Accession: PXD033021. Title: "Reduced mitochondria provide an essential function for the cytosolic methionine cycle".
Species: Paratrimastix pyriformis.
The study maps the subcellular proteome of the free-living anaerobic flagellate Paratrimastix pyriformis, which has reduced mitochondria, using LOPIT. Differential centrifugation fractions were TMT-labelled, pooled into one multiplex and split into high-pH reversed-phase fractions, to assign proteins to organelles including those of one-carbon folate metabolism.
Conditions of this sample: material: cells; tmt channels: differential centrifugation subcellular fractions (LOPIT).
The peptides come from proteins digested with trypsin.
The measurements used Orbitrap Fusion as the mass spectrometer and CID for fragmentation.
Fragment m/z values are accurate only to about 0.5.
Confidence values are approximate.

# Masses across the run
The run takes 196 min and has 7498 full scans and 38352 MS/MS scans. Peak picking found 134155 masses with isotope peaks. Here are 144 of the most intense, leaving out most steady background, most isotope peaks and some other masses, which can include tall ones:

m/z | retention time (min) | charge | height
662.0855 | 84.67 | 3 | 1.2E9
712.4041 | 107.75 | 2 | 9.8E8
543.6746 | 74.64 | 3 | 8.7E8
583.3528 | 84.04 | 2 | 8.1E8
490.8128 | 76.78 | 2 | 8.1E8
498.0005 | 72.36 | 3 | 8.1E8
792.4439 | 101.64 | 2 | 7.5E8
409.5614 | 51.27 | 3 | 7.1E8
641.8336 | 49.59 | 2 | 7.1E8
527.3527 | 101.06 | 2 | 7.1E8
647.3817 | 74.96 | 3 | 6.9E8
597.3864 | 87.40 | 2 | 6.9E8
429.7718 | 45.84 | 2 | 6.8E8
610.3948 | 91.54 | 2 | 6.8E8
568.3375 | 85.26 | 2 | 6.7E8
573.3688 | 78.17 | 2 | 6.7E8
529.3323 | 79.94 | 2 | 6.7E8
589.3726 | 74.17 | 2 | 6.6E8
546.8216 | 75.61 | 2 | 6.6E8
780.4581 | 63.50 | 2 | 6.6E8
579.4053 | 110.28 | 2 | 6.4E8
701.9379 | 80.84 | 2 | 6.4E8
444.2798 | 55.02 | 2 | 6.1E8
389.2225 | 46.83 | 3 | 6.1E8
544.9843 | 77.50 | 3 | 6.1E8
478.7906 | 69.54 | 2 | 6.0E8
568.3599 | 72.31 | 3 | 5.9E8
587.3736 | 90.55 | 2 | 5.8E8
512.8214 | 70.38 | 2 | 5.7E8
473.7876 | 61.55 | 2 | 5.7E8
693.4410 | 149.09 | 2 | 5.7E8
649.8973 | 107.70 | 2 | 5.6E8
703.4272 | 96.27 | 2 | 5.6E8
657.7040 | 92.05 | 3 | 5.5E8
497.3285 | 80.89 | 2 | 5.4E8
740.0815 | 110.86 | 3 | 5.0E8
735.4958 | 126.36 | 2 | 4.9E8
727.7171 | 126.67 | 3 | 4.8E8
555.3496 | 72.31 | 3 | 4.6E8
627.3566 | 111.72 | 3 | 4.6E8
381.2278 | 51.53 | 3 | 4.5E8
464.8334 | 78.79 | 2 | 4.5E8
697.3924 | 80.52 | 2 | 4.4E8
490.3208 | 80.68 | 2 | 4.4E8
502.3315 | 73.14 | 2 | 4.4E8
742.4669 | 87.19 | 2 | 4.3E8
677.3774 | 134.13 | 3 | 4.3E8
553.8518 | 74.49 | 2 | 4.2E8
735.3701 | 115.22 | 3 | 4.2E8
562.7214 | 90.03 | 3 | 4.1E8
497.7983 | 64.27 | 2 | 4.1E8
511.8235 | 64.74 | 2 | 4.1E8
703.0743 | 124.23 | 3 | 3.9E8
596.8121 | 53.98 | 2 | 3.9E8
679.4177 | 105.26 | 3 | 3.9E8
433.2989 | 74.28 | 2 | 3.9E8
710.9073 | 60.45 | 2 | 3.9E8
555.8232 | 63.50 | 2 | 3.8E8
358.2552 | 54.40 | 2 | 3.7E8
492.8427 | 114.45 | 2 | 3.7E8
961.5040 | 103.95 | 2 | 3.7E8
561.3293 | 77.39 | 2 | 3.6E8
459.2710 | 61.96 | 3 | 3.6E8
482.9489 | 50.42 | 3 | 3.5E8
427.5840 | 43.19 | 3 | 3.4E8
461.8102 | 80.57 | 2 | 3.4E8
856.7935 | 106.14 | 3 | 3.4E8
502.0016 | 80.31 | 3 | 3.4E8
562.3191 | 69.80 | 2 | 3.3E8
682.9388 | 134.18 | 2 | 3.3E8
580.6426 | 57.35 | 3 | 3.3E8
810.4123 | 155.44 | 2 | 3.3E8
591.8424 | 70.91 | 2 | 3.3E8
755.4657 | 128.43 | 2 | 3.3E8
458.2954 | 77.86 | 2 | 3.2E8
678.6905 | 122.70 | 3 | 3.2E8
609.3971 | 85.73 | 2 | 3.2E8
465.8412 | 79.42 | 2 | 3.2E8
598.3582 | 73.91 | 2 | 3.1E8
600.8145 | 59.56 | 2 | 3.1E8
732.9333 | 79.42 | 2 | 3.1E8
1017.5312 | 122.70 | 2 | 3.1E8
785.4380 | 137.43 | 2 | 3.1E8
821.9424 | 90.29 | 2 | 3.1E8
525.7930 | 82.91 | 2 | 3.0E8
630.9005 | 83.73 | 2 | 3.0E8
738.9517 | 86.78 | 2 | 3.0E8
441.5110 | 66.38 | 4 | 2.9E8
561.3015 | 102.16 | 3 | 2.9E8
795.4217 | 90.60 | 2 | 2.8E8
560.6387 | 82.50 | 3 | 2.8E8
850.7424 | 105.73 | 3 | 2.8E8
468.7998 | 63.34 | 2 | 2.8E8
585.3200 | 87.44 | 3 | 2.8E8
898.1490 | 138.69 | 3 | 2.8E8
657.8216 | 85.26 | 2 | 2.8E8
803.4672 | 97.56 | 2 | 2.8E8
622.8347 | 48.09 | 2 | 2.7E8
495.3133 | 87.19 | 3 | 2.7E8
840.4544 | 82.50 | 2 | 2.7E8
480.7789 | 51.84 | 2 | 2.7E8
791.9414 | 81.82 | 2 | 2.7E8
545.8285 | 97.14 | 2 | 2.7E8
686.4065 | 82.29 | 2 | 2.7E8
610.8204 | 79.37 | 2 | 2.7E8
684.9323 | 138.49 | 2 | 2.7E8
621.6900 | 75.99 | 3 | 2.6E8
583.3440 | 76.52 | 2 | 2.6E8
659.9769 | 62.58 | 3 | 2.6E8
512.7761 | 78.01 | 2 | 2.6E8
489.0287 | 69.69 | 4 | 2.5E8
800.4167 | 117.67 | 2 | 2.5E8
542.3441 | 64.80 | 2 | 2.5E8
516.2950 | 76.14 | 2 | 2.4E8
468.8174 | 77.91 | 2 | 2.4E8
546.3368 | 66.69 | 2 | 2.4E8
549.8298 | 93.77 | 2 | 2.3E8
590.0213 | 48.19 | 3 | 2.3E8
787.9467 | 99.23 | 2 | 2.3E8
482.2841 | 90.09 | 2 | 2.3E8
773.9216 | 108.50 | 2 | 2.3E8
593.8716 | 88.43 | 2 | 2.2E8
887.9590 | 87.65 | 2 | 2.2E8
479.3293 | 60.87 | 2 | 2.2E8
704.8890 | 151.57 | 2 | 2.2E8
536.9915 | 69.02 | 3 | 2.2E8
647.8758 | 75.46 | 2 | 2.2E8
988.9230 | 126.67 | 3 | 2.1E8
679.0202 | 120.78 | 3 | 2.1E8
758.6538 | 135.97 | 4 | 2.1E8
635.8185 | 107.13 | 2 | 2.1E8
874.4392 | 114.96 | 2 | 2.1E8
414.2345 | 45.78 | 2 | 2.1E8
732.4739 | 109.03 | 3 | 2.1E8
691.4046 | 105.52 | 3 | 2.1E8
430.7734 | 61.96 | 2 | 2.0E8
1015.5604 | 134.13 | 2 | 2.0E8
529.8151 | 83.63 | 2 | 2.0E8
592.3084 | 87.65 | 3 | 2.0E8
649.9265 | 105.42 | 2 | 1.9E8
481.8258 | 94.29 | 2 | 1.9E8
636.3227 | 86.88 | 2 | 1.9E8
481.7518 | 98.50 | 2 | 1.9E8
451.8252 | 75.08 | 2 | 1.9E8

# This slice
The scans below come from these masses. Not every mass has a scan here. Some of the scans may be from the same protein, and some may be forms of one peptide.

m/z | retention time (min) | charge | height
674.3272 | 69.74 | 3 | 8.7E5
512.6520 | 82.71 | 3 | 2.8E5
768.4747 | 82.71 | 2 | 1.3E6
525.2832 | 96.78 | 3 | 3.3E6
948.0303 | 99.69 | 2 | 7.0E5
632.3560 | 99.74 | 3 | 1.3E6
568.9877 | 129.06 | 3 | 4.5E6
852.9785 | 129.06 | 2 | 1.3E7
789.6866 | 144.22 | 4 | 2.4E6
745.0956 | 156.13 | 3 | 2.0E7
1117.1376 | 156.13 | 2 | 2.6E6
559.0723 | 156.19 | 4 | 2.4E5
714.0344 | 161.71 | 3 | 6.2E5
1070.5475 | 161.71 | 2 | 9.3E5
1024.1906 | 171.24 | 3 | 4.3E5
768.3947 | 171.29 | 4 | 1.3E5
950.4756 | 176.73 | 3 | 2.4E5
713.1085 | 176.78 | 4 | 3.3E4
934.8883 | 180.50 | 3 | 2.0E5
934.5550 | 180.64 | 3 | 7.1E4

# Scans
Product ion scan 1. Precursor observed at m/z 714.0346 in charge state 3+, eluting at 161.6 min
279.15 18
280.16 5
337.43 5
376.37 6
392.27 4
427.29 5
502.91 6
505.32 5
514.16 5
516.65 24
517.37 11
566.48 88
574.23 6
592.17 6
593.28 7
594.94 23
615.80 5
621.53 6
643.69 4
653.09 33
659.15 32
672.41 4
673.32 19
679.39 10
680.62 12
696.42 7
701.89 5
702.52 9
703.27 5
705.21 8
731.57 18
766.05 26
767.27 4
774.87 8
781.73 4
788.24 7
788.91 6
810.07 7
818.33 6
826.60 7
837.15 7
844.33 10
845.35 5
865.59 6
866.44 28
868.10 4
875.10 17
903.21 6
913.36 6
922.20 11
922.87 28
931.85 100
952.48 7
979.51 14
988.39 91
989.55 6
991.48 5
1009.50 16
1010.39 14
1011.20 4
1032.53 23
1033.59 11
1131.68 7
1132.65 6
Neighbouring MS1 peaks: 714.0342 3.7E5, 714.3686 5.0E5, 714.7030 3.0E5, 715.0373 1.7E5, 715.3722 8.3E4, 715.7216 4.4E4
Peak annotations: 279.15: y_2 | 392.27: y_3 | 505.32: y_4 | 566.48: b_9²⁺ | 574.23: b_4 | 594.94: b_10²⁺ | 673.32: b_5 | 679.39: y_6 | 680.62: b_12²⁺ | 731.57: b_13²⁺ | 766.05: b_14-H2O²⁺ | 818.33: b_15²⁺ | 875.10: b_16²⁺ | 931.85: b_17²⁺ | 952.48: y_9 | 988.39: b_18²⁺ | 991.48: y_10-H2O | 1009.50: y_10 | 1032.53: b_8 | 1033.59: b_8 isotope | 1131.68: b_9
Candidates, best first: {"(+229.16)-TATAVDDEVGDGTSSIILF": "strong, 90%"}
Protein: T-complex protein 1 subunit zeta 2 (PAPYR_10494, A0ABQ8U8P9)

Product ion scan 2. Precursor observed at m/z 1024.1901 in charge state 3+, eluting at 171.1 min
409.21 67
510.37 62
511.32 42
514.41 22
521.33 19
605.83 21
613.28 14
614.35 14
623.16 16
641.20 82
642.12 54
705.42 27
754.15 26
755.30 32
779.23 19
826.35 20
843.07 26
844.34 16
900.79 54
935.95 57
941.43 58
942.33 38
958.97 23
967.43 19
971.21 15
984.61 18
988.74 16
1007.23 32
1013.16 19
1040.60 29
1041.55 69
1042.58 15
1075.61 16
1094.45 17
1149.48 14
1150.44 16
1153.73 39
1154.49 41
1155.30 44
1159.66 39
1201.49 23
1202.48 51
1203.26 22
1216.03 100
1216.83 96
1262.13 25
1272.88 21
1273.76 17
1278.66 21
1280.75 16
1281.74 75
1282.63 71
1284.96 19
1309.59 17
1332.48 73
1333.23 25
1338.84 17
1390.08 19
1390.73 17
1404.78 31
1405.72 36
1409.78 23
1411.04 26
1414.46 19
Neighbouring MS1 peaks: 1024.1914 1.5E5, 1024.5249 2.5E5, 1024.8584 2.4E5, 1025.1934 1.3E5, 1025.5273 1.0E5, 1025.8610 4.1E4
Peak annotations: 409.21: y_3 | 510.37: y_4 | 514.41: b_3 | 613.28: b_4 | 641.20: y_5 | 705.42: b_14²⁺ | 779.23: b_15²⁺ | 935.95: b_18²⁺ | 941.43: b_8 | 942.33: b_8 isotope | 1040.60: b_9 | 1041.55: y_9 | 1042.58: y_9 isotope | 1153.73: b_10 | 1201.49: y_10 | 1216.03: b_23²⁺ | 1281.74: b_12 | 1282.63: b_12 isotope | 1338.84: b_13 | 1409.78: b_14
Candidates, best first: {"(+229.16)-NAVVDGGVVLGAGAFELAC(+57.02)SEALMTYAR": "very strong, 99%"}
Protein: T-complex protein 1 subunit zeta 2 (PAPYR_10494, A0ABQ8U8P9)

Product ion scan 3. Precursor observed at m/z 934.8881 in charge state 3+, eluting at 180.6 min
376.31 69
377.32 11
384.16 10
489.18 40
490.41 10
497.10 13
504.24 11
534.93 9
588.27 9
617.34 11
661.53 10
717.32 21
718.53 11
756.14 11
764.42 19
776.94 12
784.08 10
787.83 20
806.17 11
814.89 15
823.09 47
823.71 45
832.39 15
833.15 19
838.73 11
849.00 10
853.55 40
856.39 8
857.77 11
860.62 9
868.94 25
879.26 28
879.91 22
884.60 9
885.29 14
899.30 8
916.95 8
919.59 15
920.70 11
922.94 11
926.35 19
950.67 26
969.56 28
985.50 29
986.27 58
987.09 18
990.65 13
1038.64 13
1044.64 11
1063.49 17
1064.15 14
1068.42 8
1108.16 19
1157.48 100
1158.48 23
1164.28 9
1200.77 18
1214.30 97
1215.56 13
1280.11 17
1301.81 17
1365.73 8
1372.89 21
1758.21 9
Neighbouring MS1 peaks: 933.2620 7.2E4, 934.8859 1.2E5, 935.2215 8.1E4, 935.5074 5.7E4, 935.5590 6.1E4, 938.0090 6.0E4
Peak annotations: 376.31: y_1 | 377.32: y_1 isotope | 489.18: y_2 | 588.27: y_3 | 717.32: y_4 | 823.09: b_13²⁺ | 832.39: y_5 | 856.39: b_6 | 879.26: b_14²⁺ | 916.95: y_14²⁺ | 969.56: b_7 | 985.50: b_16²⁺ | 1044.64: y_7 | 1068.42: b_8 | 1157.48: y_8 | 1158.48: y_8 isotope | 1215.56: b_9
Candidates, best first: {"(+229.16)-QILNSAIVM(+15.99)TSQLLLVDEVLK(+229.16) picked at isotope +1": "very strong, 98%"}
Protein: T-complex protein 1 subunit zeta 2 (PAPYR_10494, A0ABQ8U8P9)

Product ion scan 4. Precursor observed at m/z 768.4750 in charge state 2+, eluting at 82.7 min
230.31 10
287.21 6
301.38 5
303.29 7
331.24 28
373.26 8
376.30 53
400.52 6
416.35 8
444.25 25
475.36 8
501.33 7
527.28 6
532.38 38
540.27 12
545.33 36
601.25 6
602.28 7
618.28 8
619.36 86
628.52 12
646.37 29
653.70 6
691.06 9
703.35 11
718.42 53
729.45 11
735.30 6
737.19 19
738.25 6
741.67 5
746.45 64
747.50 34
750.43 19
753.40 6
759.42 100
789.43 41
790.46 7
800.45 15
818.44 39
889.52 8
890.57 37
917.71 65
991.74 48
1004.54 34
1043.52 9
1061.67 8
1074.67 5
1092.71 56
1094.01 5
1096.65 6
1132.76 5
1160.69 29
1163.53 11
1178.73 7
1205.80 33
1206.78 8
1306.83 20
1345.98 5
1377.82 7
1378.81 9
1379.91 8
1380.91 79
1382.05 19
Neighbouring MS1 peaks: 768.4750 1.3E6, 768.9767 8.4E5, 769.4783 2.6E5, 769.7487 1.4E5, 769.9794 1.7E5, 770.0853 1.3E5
Peak annotations: 303.29: a_1 | 331.24: b_1 | 376.30: y_1 | 416.35: a_2 | 444.25: b_2 | 475.36: y_2 | 527.28: b_3-H2O | 532.38: y_3 | 545.33: b_3 | 601.25: y_4-H2O | 602.28: y_4-NH3 | 618.28: a_4 | 619.36: y_4 | 628.52: b_4-H2O | 646.37: b_4 | 718.42: y_5 | 729.45: b_5-H2O | 759.42: prec-H2O²⁺ | 789.43: y_6 | 800.45: b_6-H2O | 818.44: b_6 | 889.52: a_7 | 890.57: y_7 | 917.71: b_7 | 991.74: y_8 | 1004.54: b_8 | 1043.52: b_9-H2O | 1061.67: b_9 | 1074.67: y_9-H2O | 1092.71: y_9 | 1132.76: a_10 | 1160.69: b_10 | 1205.80: y_10 | 1206.78: y_10 isotope
Candidates, best first: {"(+229.16)-TLTTTAVSGVK(+229.16)": "very strong, 99%"}
Protein: T-complex protein 1 subunit zeta 2 (PAPYR_10494, A0ABQ8U8P9)

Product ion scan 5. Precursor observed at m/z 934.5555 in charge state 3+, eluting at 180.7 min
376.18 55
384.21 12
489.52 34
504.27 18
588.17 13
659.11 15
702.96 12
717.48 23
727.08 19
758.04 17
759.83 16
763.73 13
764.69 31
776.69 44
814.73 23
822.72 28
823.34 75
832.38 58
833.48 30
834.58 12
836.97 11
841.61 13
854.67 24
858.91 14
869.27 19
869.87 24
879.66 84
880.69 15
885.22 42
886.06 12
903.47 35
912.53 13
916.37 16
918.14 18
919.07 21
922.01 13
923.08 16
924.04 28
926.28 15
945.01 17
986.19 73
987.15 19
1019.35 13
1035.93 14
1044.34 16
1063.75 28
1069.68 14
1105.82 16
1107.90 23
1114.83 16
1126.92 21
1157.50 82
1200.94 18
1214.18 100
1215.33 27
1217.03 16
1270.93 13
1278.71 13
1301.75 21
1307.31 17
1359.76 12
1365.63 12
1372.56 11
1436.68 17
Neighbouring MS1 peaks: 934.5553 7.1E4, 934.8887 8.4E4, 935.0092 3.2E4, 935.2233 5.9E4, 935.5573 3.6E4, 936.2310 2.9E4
Peak annotations: 376.18: y_1 | 489.52: y_2 | 588.17: y_3 | 659.11: b_10²⁺ | 717.48: y_4 | 823.34: b_13²⁺ | 832.38: y_5 | 833.48: y_5 isotope | 879.66: b_14²⁺ | 1107.90: b_18²⁺ | 1157.50: y_8 or b_19²⁺ | 1214.18: b_20²⁺ | 1270.93: y_9
Candidates, best first: {"(+229.16)-QILNSAIVM(+15.99)TSQLLLVDEVLK(+229.16)": "strong, 90%"}
Protein: T-complex protein 1 subunit zeta 2 (PAPYR_10494, A0ABQ8U8P9)

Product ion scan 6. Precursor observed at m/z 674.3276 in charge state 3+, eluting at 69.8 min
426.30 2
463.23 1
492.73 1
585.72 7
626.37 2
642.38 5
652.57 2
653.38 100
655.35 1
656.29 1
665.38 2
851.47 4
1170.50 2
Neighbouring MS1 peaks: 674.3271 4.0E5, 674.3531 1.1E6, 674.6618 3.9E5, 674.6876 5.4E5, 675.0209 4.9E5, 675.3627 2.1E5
Peak annotations: 426.30: y_5²⁺ | 585.72: b_7²⁺ | 626.37: y_3 | 851.47: y_5 | 1170.50: b_7
Candidates, best first: {"(+229.16)-MYHYC(+57.02)ADPQYSK(+229.16)": "strong, 90%"}
Protein: RING-type domain-containing protein (PAPYR_5944, A0ABQ8UKZ6)

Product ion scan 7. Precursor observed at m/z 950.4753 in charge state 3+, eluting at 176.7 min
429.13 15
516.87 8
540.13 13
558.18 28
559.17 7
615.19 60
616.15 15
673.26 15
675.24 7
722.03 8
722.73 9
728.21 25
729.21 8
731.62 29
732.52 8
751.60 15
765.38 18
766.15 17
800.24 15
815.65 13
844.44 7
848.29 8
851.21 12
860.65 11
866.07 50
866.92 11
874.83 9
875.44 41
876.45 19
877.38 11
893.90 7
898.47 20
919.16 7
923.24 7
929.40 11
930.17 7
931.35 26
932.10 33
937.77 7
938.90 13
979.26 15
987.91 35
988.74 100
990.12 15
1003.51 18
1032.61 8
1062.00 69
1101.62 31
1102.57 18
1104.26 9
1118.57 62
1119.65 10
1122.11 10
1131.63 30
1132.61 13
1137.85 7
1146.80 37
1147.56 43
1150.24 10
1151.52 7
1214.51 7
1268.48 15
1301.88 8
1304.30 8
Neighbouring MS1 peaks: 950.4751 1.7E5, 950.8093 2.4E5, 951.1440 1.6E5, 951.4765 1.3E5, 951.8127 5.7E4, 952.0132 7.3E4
Compared with scan 1, this peptide measures about 709.32 Da heavier. Shared peaks include that scan's b_5, b_8, b_9, b_13²⁺, b_16²⁺ and b_18²⁺. Moved by the same mass: that scan's y_3 to 1101.62 (y_9 here), y_4 to 1214.51 (y_10 here).
Peak annotations: 429.13: y_3 | 558.18: y_4 | 559.17: y_4 isotope | 615.19: y_5 | 616.15: y_5 isotope | 673.26: b_5 | 728.21: y_6 | 729.21: y_6 isotope | 731.62: b_13²⁺ | 866.07: b_16-H2O²⁺ | 874.83: b_16²⁺ | 875.44: y_7 | 876.45: y_7 isotope | 931.35: b_17²⁺ | 979.26: b_18-H2O²⁺ | 987.91: b_18²⁺ | 1032.61: b_8 | 1062.00: b_19²⁺ | 1101.62: y_9 | 1102.57: y_9 isotope | 1118.57: b_20²⁺ | 1131.63: b_9 | 1132.61: b_9 isotope | 1137.85: b_21-H2O²⁺ | 1146.80: b_21²⁺ | 1214.51: y_10 | 1301.88: y_11
Candidates, best first: {"(+229.16)-TATAVDDEVGDGTSSIILFIGELC(+57.02)H": "very strong, 99%"}
Protein: T-complex protein 1 subunit zeta 2 (PAPYR_10494, A0ABQ8U8P9)

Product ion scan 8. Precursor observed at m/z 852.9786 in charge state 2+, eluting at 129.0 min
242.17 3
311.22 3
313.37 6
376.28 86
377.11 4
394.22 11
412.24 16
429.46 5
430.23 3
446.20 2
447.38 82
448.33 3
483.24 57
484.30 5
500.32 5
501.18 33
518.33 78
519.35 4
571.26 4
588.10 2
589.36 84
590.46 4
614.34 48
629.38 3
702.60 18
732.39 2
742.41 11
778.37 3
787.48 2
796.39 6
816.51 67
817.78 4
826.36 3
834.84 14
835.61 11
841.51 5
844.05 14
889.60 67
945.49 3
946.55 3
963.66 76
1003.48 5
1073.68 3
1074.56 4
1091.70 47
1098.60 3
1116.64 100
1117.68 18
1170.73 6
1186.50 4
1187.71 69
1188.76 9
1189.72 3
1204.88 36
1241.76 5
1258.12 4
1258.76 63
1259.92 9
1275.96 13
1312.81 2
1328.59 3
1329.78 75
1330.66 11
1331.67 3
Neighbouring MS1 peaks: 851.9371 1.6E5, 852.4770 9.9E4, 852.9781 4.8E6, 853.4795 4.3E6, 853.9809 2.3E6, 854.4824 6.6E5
Peak annotations: 242.17: b_2 | 311.22: b_3-H2O | 376.28: y_1 | 377.11: y_1 isotope | 412.24: b_4-H2O | 429.46: y_2-H2O | 447.38: y_2 | 448.33: y_2 isotope | 483.24: b_5-H2O | 500.32: y_3-H2O | 501.18: b_5 | 518.33: y_3 | 519.35: y_3 isotope | 589.36: y_4 | 590.46: y_4 isotope | 614.34: b_6 | 702.60: y_5 | 742.41: b_7 | 816.51: y_6 | 844.05: prec-H2O²⁺ | 889.60: b_8 | 946.55: y_7-NH3 | 963.66: y_7 | 1003.48: b_9 | 1073.68: y_8-H2O | 1091.70: y_8 | 1098.60: b_10-H2O | 1116.64: b_10 | 1117.68: b_10 isotope | 1170.73: b_11-NH3 | 1187.71: b_11 | 1188.76: b_11 isotope | 1204.88: y_9 | 1241.76: b_12-NH3 | 1258.76: b_12 | 1259.92: b_12 isotope | 1275.96: y_10 | 1312.81: b_13-NH3 | 1329.78: b_13 | 1330.66: b_13 isotope
Candidates, best first: {"(+42.01)-AQSTALQFNIAAAK(+229.16)": "very strong, 99%"}
Protein: T-complex protein 1 subunit zeta 2 (PAPYR_10494, A0ABQ8U8P9)

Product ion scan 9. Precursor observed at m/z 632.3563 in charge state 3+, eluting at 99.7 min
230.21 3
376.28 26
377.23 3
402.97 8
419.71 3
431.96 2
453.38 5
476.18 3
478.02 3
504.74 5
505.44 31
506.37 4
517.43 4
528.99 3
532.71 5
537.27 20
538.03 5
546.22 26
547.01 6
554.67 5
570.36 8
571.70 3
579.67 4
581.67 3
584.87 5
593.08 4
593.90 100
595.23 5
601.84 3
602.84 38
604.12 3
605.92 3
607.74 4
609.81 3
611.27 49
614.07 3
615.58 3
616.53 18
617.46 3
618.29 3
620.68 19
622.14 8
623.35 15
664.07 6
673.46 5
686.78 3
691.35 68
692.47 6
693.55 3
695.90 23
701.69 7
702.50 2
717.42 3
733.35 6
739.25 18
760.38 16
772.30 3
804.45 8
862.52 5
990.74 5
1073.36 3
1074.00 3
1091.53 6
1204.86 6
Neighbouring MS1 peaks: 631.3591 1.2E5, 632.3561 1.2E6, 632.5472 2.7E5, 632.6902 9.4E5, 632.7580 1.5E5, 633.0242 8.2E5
Peak annotations: 376.28: y_1 | 377.23: y_1 isotope | 402.97: y_5²⁺ | 505.44: y_2 | 506.37: y_2 isotope | 517.43: y_7²⁺ | 537.27: b_8-H2O²⁺ | 546.22: b_8²⁺ | 570.36: b_4 | 593.90: b_9-H2O²⁺ | 602.84: b_9²⁺ | 691.35: y_4 | 692.47: y_4 isotope | 695.90: b_11²⁺ | 733.35: b_5 | 760.38: b_12²⁺ or y_11-H2O²⁺ | 804.45: y_5 | 862.52: b_6 | 1091.53: b_8
Candidates, best first: {"(+229.16)-AGLVYEQTLGEEK(+229.16)": "very strong, 99%"}
Protein: T-complex protein 1 subunit zeta 2 (PAPYR_10494, A0ABQ8U8P9)

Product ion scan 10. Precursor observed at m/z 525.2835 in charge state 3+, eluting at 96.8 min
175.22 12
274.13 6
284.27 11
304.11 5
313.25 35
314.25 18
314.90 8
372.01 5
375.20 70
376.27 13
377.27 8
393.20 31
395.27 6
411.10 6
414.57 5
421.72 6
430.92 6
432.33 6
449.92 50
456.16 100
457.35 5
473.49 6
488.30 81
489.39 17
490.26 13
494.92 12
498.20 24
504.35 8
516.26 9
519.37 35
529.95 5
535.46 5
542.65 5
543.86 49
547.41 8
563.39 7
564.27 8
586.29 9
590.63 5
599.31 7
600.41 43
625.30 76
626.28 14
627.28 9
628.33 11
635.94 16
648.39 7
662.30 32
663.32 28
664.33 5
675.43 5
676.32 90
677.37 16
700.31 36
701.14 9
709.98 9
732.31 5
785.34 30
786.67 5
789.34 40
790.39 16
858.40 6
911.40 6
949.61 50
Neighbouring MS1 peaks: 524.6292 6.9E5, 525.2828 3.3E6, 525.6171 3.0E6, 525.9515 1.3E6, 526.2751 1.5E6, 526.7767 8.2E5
Peak annotations: 175.22: y_1 | 304.11: y_2 | 313.25: y_5²⁺ | 375.20: y_3 | 376.27: y_3 isotope | 393.20: y_6²⁺ | 395.27: b_5²⁺ | 449.92: y_7²⁺ | 488.30: y_4 | 489.39: y_4 isotope | 542.65: y_9²⁺ | 543.86: b_7²⁺ | 547.41: b_3 | 599.31: y_10²⁺ | 600.41: b_8²⁺ | 625.30: y_5 | 626.28: y_5 isotope | 635.94: b_9²⁺ | 648.39: a_4 | 676.32: b_4 | 677.37: b_4 isotope | 700.31: b_10²⁺ | 785.34: y_6 | 789.34: b_5 | 790.39: b_5 isotope | 949.61: b_6
Candidates, best first: {"(+229.16)-FIGELC(+57.02)HIAER": "very strong, 99%"}
Protein: T-complex protein 1 subunit zeta 2 (PAPYR_10494, A0ABQ8U8P9)

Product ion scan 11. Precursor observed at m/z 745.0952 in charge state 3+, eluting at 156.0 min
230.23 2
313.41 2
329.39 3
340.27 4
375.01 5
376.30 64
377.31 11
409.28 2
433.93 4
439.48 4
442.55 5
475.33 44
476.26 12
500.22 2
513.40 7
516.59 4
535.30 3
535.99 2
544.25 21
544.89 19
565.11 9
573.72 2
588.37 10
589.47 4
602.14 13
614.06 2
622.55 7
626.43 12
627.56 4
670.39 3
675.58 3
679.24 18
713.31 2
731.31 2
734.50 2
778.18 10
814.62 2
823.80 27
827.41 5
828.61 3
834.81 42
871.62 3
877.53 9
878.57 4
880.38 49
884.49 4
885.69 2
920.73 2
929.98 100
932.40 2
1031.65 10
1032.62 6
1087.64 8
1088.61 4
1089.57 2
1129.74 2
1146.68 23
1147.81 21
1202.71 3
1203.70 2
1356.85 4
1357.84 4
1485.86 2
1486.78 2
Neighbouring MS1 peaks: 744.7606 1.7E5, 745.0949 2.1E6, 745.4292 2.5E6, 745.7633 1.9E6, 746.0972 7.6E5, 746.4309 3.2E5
Peak annotations: 329.39: b_1 | 376.30: y_1 | 377.31: y_1 isotope | 439.48: y_5²⁺ | 475.33: y_2 | 476.26: y_2 isotope | 513.40: b_3 | 544.25: y_7²⁺ | 565.11: b_9-H2O²⁺ | 588.37: y_3 | 589.47: y_3 isotope | 602.14: y_8²⁺ | 622.55: b_10²⁺ | 626.43: b_4 | 627.56: b_4 isotope | 675.58: y_9²⁺ | 679.24: b_11²⁺ | 734.50: b_12-H2O²⁺ | 823.80: b_13²⁺ | 827.41: b_6 | 828.61: b_6 isotope | 877.53: y_5 | 878.57: y_5 isotope | 880.38: b_14²⁺ | 884.49: b_7 | 929.98: b_15²⁺ | 1031.65: b_8 | 1032.62: b_8 isotope | 1087.64: y_7 | 1088.61: y_7 isotope | 1146.68: b_9 | 1147.81: b_9 isotope | 1202.71: y_8 | 1203.70: y_8 isotope | 1356.85: b_11 | 1485.86: b_12 | 1486.78: b_12 isotope
Candidates, best first: {"(+229.16)-VLAINSGFDPIEC(+57.02)LVK(+229.16)": "very strong, 99%"}
Protein: T-complex protein 1 subunit zeta 2 (PAPYR_10494, A0ABQ8U8P9)

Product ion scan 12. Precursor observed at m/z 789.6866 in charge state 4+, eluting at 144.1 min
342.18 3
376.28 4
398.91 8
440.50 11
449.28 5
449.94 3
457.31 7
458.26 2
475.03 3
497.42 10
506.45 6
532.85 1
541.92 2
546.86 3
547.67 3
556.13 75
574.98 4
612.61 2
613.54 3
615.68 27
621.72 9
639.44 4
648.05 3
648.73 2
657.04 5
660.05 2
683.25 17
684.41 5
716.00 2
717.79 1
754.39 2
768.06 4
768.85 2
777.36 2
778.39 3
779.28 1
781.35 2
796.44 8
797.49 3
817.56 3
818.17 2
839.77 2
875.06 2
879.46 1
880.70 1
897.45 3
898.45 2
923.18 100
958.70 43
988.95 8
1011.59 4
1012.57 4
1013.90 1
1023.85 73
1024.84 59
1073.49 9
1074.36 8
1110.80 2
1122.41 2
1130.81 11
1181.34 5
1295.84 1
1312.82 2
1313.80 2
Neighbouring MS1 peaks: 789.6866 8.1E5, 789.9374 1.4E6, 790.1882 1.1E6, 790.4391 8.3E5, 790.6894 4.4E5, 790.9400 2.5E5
Peak annotations: 457.31: b_2 | 458.26: b_2 isotope | 497.42: y_4-H2O or b_7-H2O²⁺ | 556.13: b_8²⁺ | 574.98: y_9²⁺ | 615.68: y_16³⁺ | 621.72: b_9²⁺ | 683.25: b_4 | 684.41: b_4 isotope | 768.06: y_13²⁺ | 778.39: b_5-H2O | 779.28: b_5-H2O isotope | 796.44: b_5 | 797.49: b_5 isotope | 817.56: y_14²⁺ | 897.45: b_6 | 1011.59: b_7 | 1023.85: y_18²⁺ | 1073.49: y_19²⁺
Candidates, best first: {"(+229.16)-LNPELTNVMAPIVTDAVQIVHRPENR": "very strong, 99%"}
Protein: T-complex protein 1 subunit zeta 2 (PAPYR_10494, A0ABQ8U8P9)

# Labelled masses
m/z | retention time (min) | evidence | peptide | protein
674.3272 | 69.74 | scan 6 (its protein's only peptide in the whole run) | (+229.16)-MYHYC(+57.02)ADPQYSK(+229.16) | RING-type domain-containing protein (A0ABQ8UKZ6) (rests on one peptide)
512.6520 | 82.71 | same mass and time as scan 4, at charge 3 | (+229.16)-TLTTTAVSGVK(+229.16) | T-complex protein 1 subunit zeta 2 (A0ABQ8U8P9)
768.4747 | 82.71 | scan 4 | (+229.16)-TLTTTAVSGVK(+229.16) | T-complex protein 1 subunit zeta 2 (A0ABQ8U8P9)
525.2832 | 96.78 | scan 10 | (+229.16)-FIGELC(+57.02)HIAER | T-complex protein 1 subunit zeta 2 (A0ABQ8U8P9)
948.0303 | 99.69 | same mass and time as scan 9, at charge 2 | (+229.16)-AGLVYEQTLGEEK(+229.16) | T-complex protein 1 subunit zeta 2 (A0ABQ8U8P9)
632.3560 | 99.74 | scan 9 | (+229.16)-AGLVYEQTLGEEK(+229.16) | T-complex protein 1 subunit zeta 2 (A0ABQ8U8P9)
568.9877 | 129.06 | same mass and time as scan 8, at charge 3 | (+42.01)-AQSTALQFNIAAAK(+229.16) | T-complex protein 1 subunit zeta 2 (A0ABQ8U8P9)
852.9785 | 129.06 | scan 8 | (+42.01)-AQSTALQFNIAAAK(+229.16) | T-complex protein 1 subunit zeta 2 (A0ABQ8U8P9)
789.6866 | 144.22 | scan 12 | (+229.16)-LNPELTNVMAPIVTDAVQIVHRPENR | T-complex protein 1 subunit zeta 2 (A0ABQ8U8P9)
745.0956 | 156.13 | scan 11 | (+229.16)-VLAINSGFDPIEC(+57.02)LVK(+229.16) | T-complex protein 1 subunit zeta 2 (A0ABQ8U8P9)
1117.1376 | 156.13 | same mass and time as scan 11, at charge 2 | (+229.16)-VLAINSGFDPIEC(+57.02)LVK(+229.16) | T-complex protein 1 subunit zeta 2 (A0ABQ8U8P9)
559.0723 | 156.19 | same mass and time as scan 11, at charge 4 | (+229.16)-VLAINSGFDPIEC(+57.02)LVK(+229.16) | T-complex protein 1 subunit zeta 2 (A0ABQ8U8P9)
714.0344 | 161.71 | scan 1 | (+229.16)-TATAVDDEVGDGTSSIILF | T-complex protein 1 subunit zeta 2 (A0ABQ8U8P9)
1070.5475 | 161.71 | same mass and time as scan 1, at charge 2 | (+229.16)-TATAVDDEVGDGTSSIILF | T-complex protein 1 subunit zeta 2 (A0ABQ8U8P9)
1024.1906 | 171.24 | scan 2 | (+229.16)-NAVVDGGVVLGAGAFELAC(+57.02)SEALMTYAR | T-complex protein 1 subunit zeta 2 (A0ABQ8U8P9)
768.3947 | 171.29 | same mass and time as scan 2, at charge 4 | (+229.16)-NAVVDGGVVLGAGAFELAC(+57.02)SEALMTYAR | T-complex protein 1 subunit zeta 2 (A0ABQ8U8P9)
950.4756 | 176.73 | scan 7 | (+229.16)-TATAVDDEVGDGTSSIILFIGELC(+57.02)H | T-complex protein 1 subunit zeta 2 (A0ABQ8U8P9)
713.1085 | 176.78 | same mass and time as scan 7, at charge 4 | (+229.16)-TATAVDDEVGDGTSSIILFIGELC(+57.02)H | T-complex protein 1 subunit zeta 2 (A0ABQ8U8P9)
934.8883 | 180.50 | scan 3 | (+229.16)-QILNSAIVM(+15.99)TSQLLLVDEVLK(+229.16) picked at isotope +1 | T-complex protein 1 subunit zeta 2 (A0ABQ8U8P9)
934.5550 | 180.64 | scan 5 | (+229.16)-QILNSAIVM(+15.99)TSQLLLVDEVLK(+229.16) | T-complex protein 1 subunit zeta 2 (A0ABQ8U8P9)

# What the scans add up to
- Scans 1, 2, 3, 4, 5, 7, 8, 9, 10, 11 and 12: 10 peptides of T-complex protein 1 subunit zeta 2 (PAPYR_10494, A0ABQ8U8P9). These scans cover residues 2-15, 67-95, 147-172, 334-346, 387-425, 437-452 and 489-509 of its 520 residues.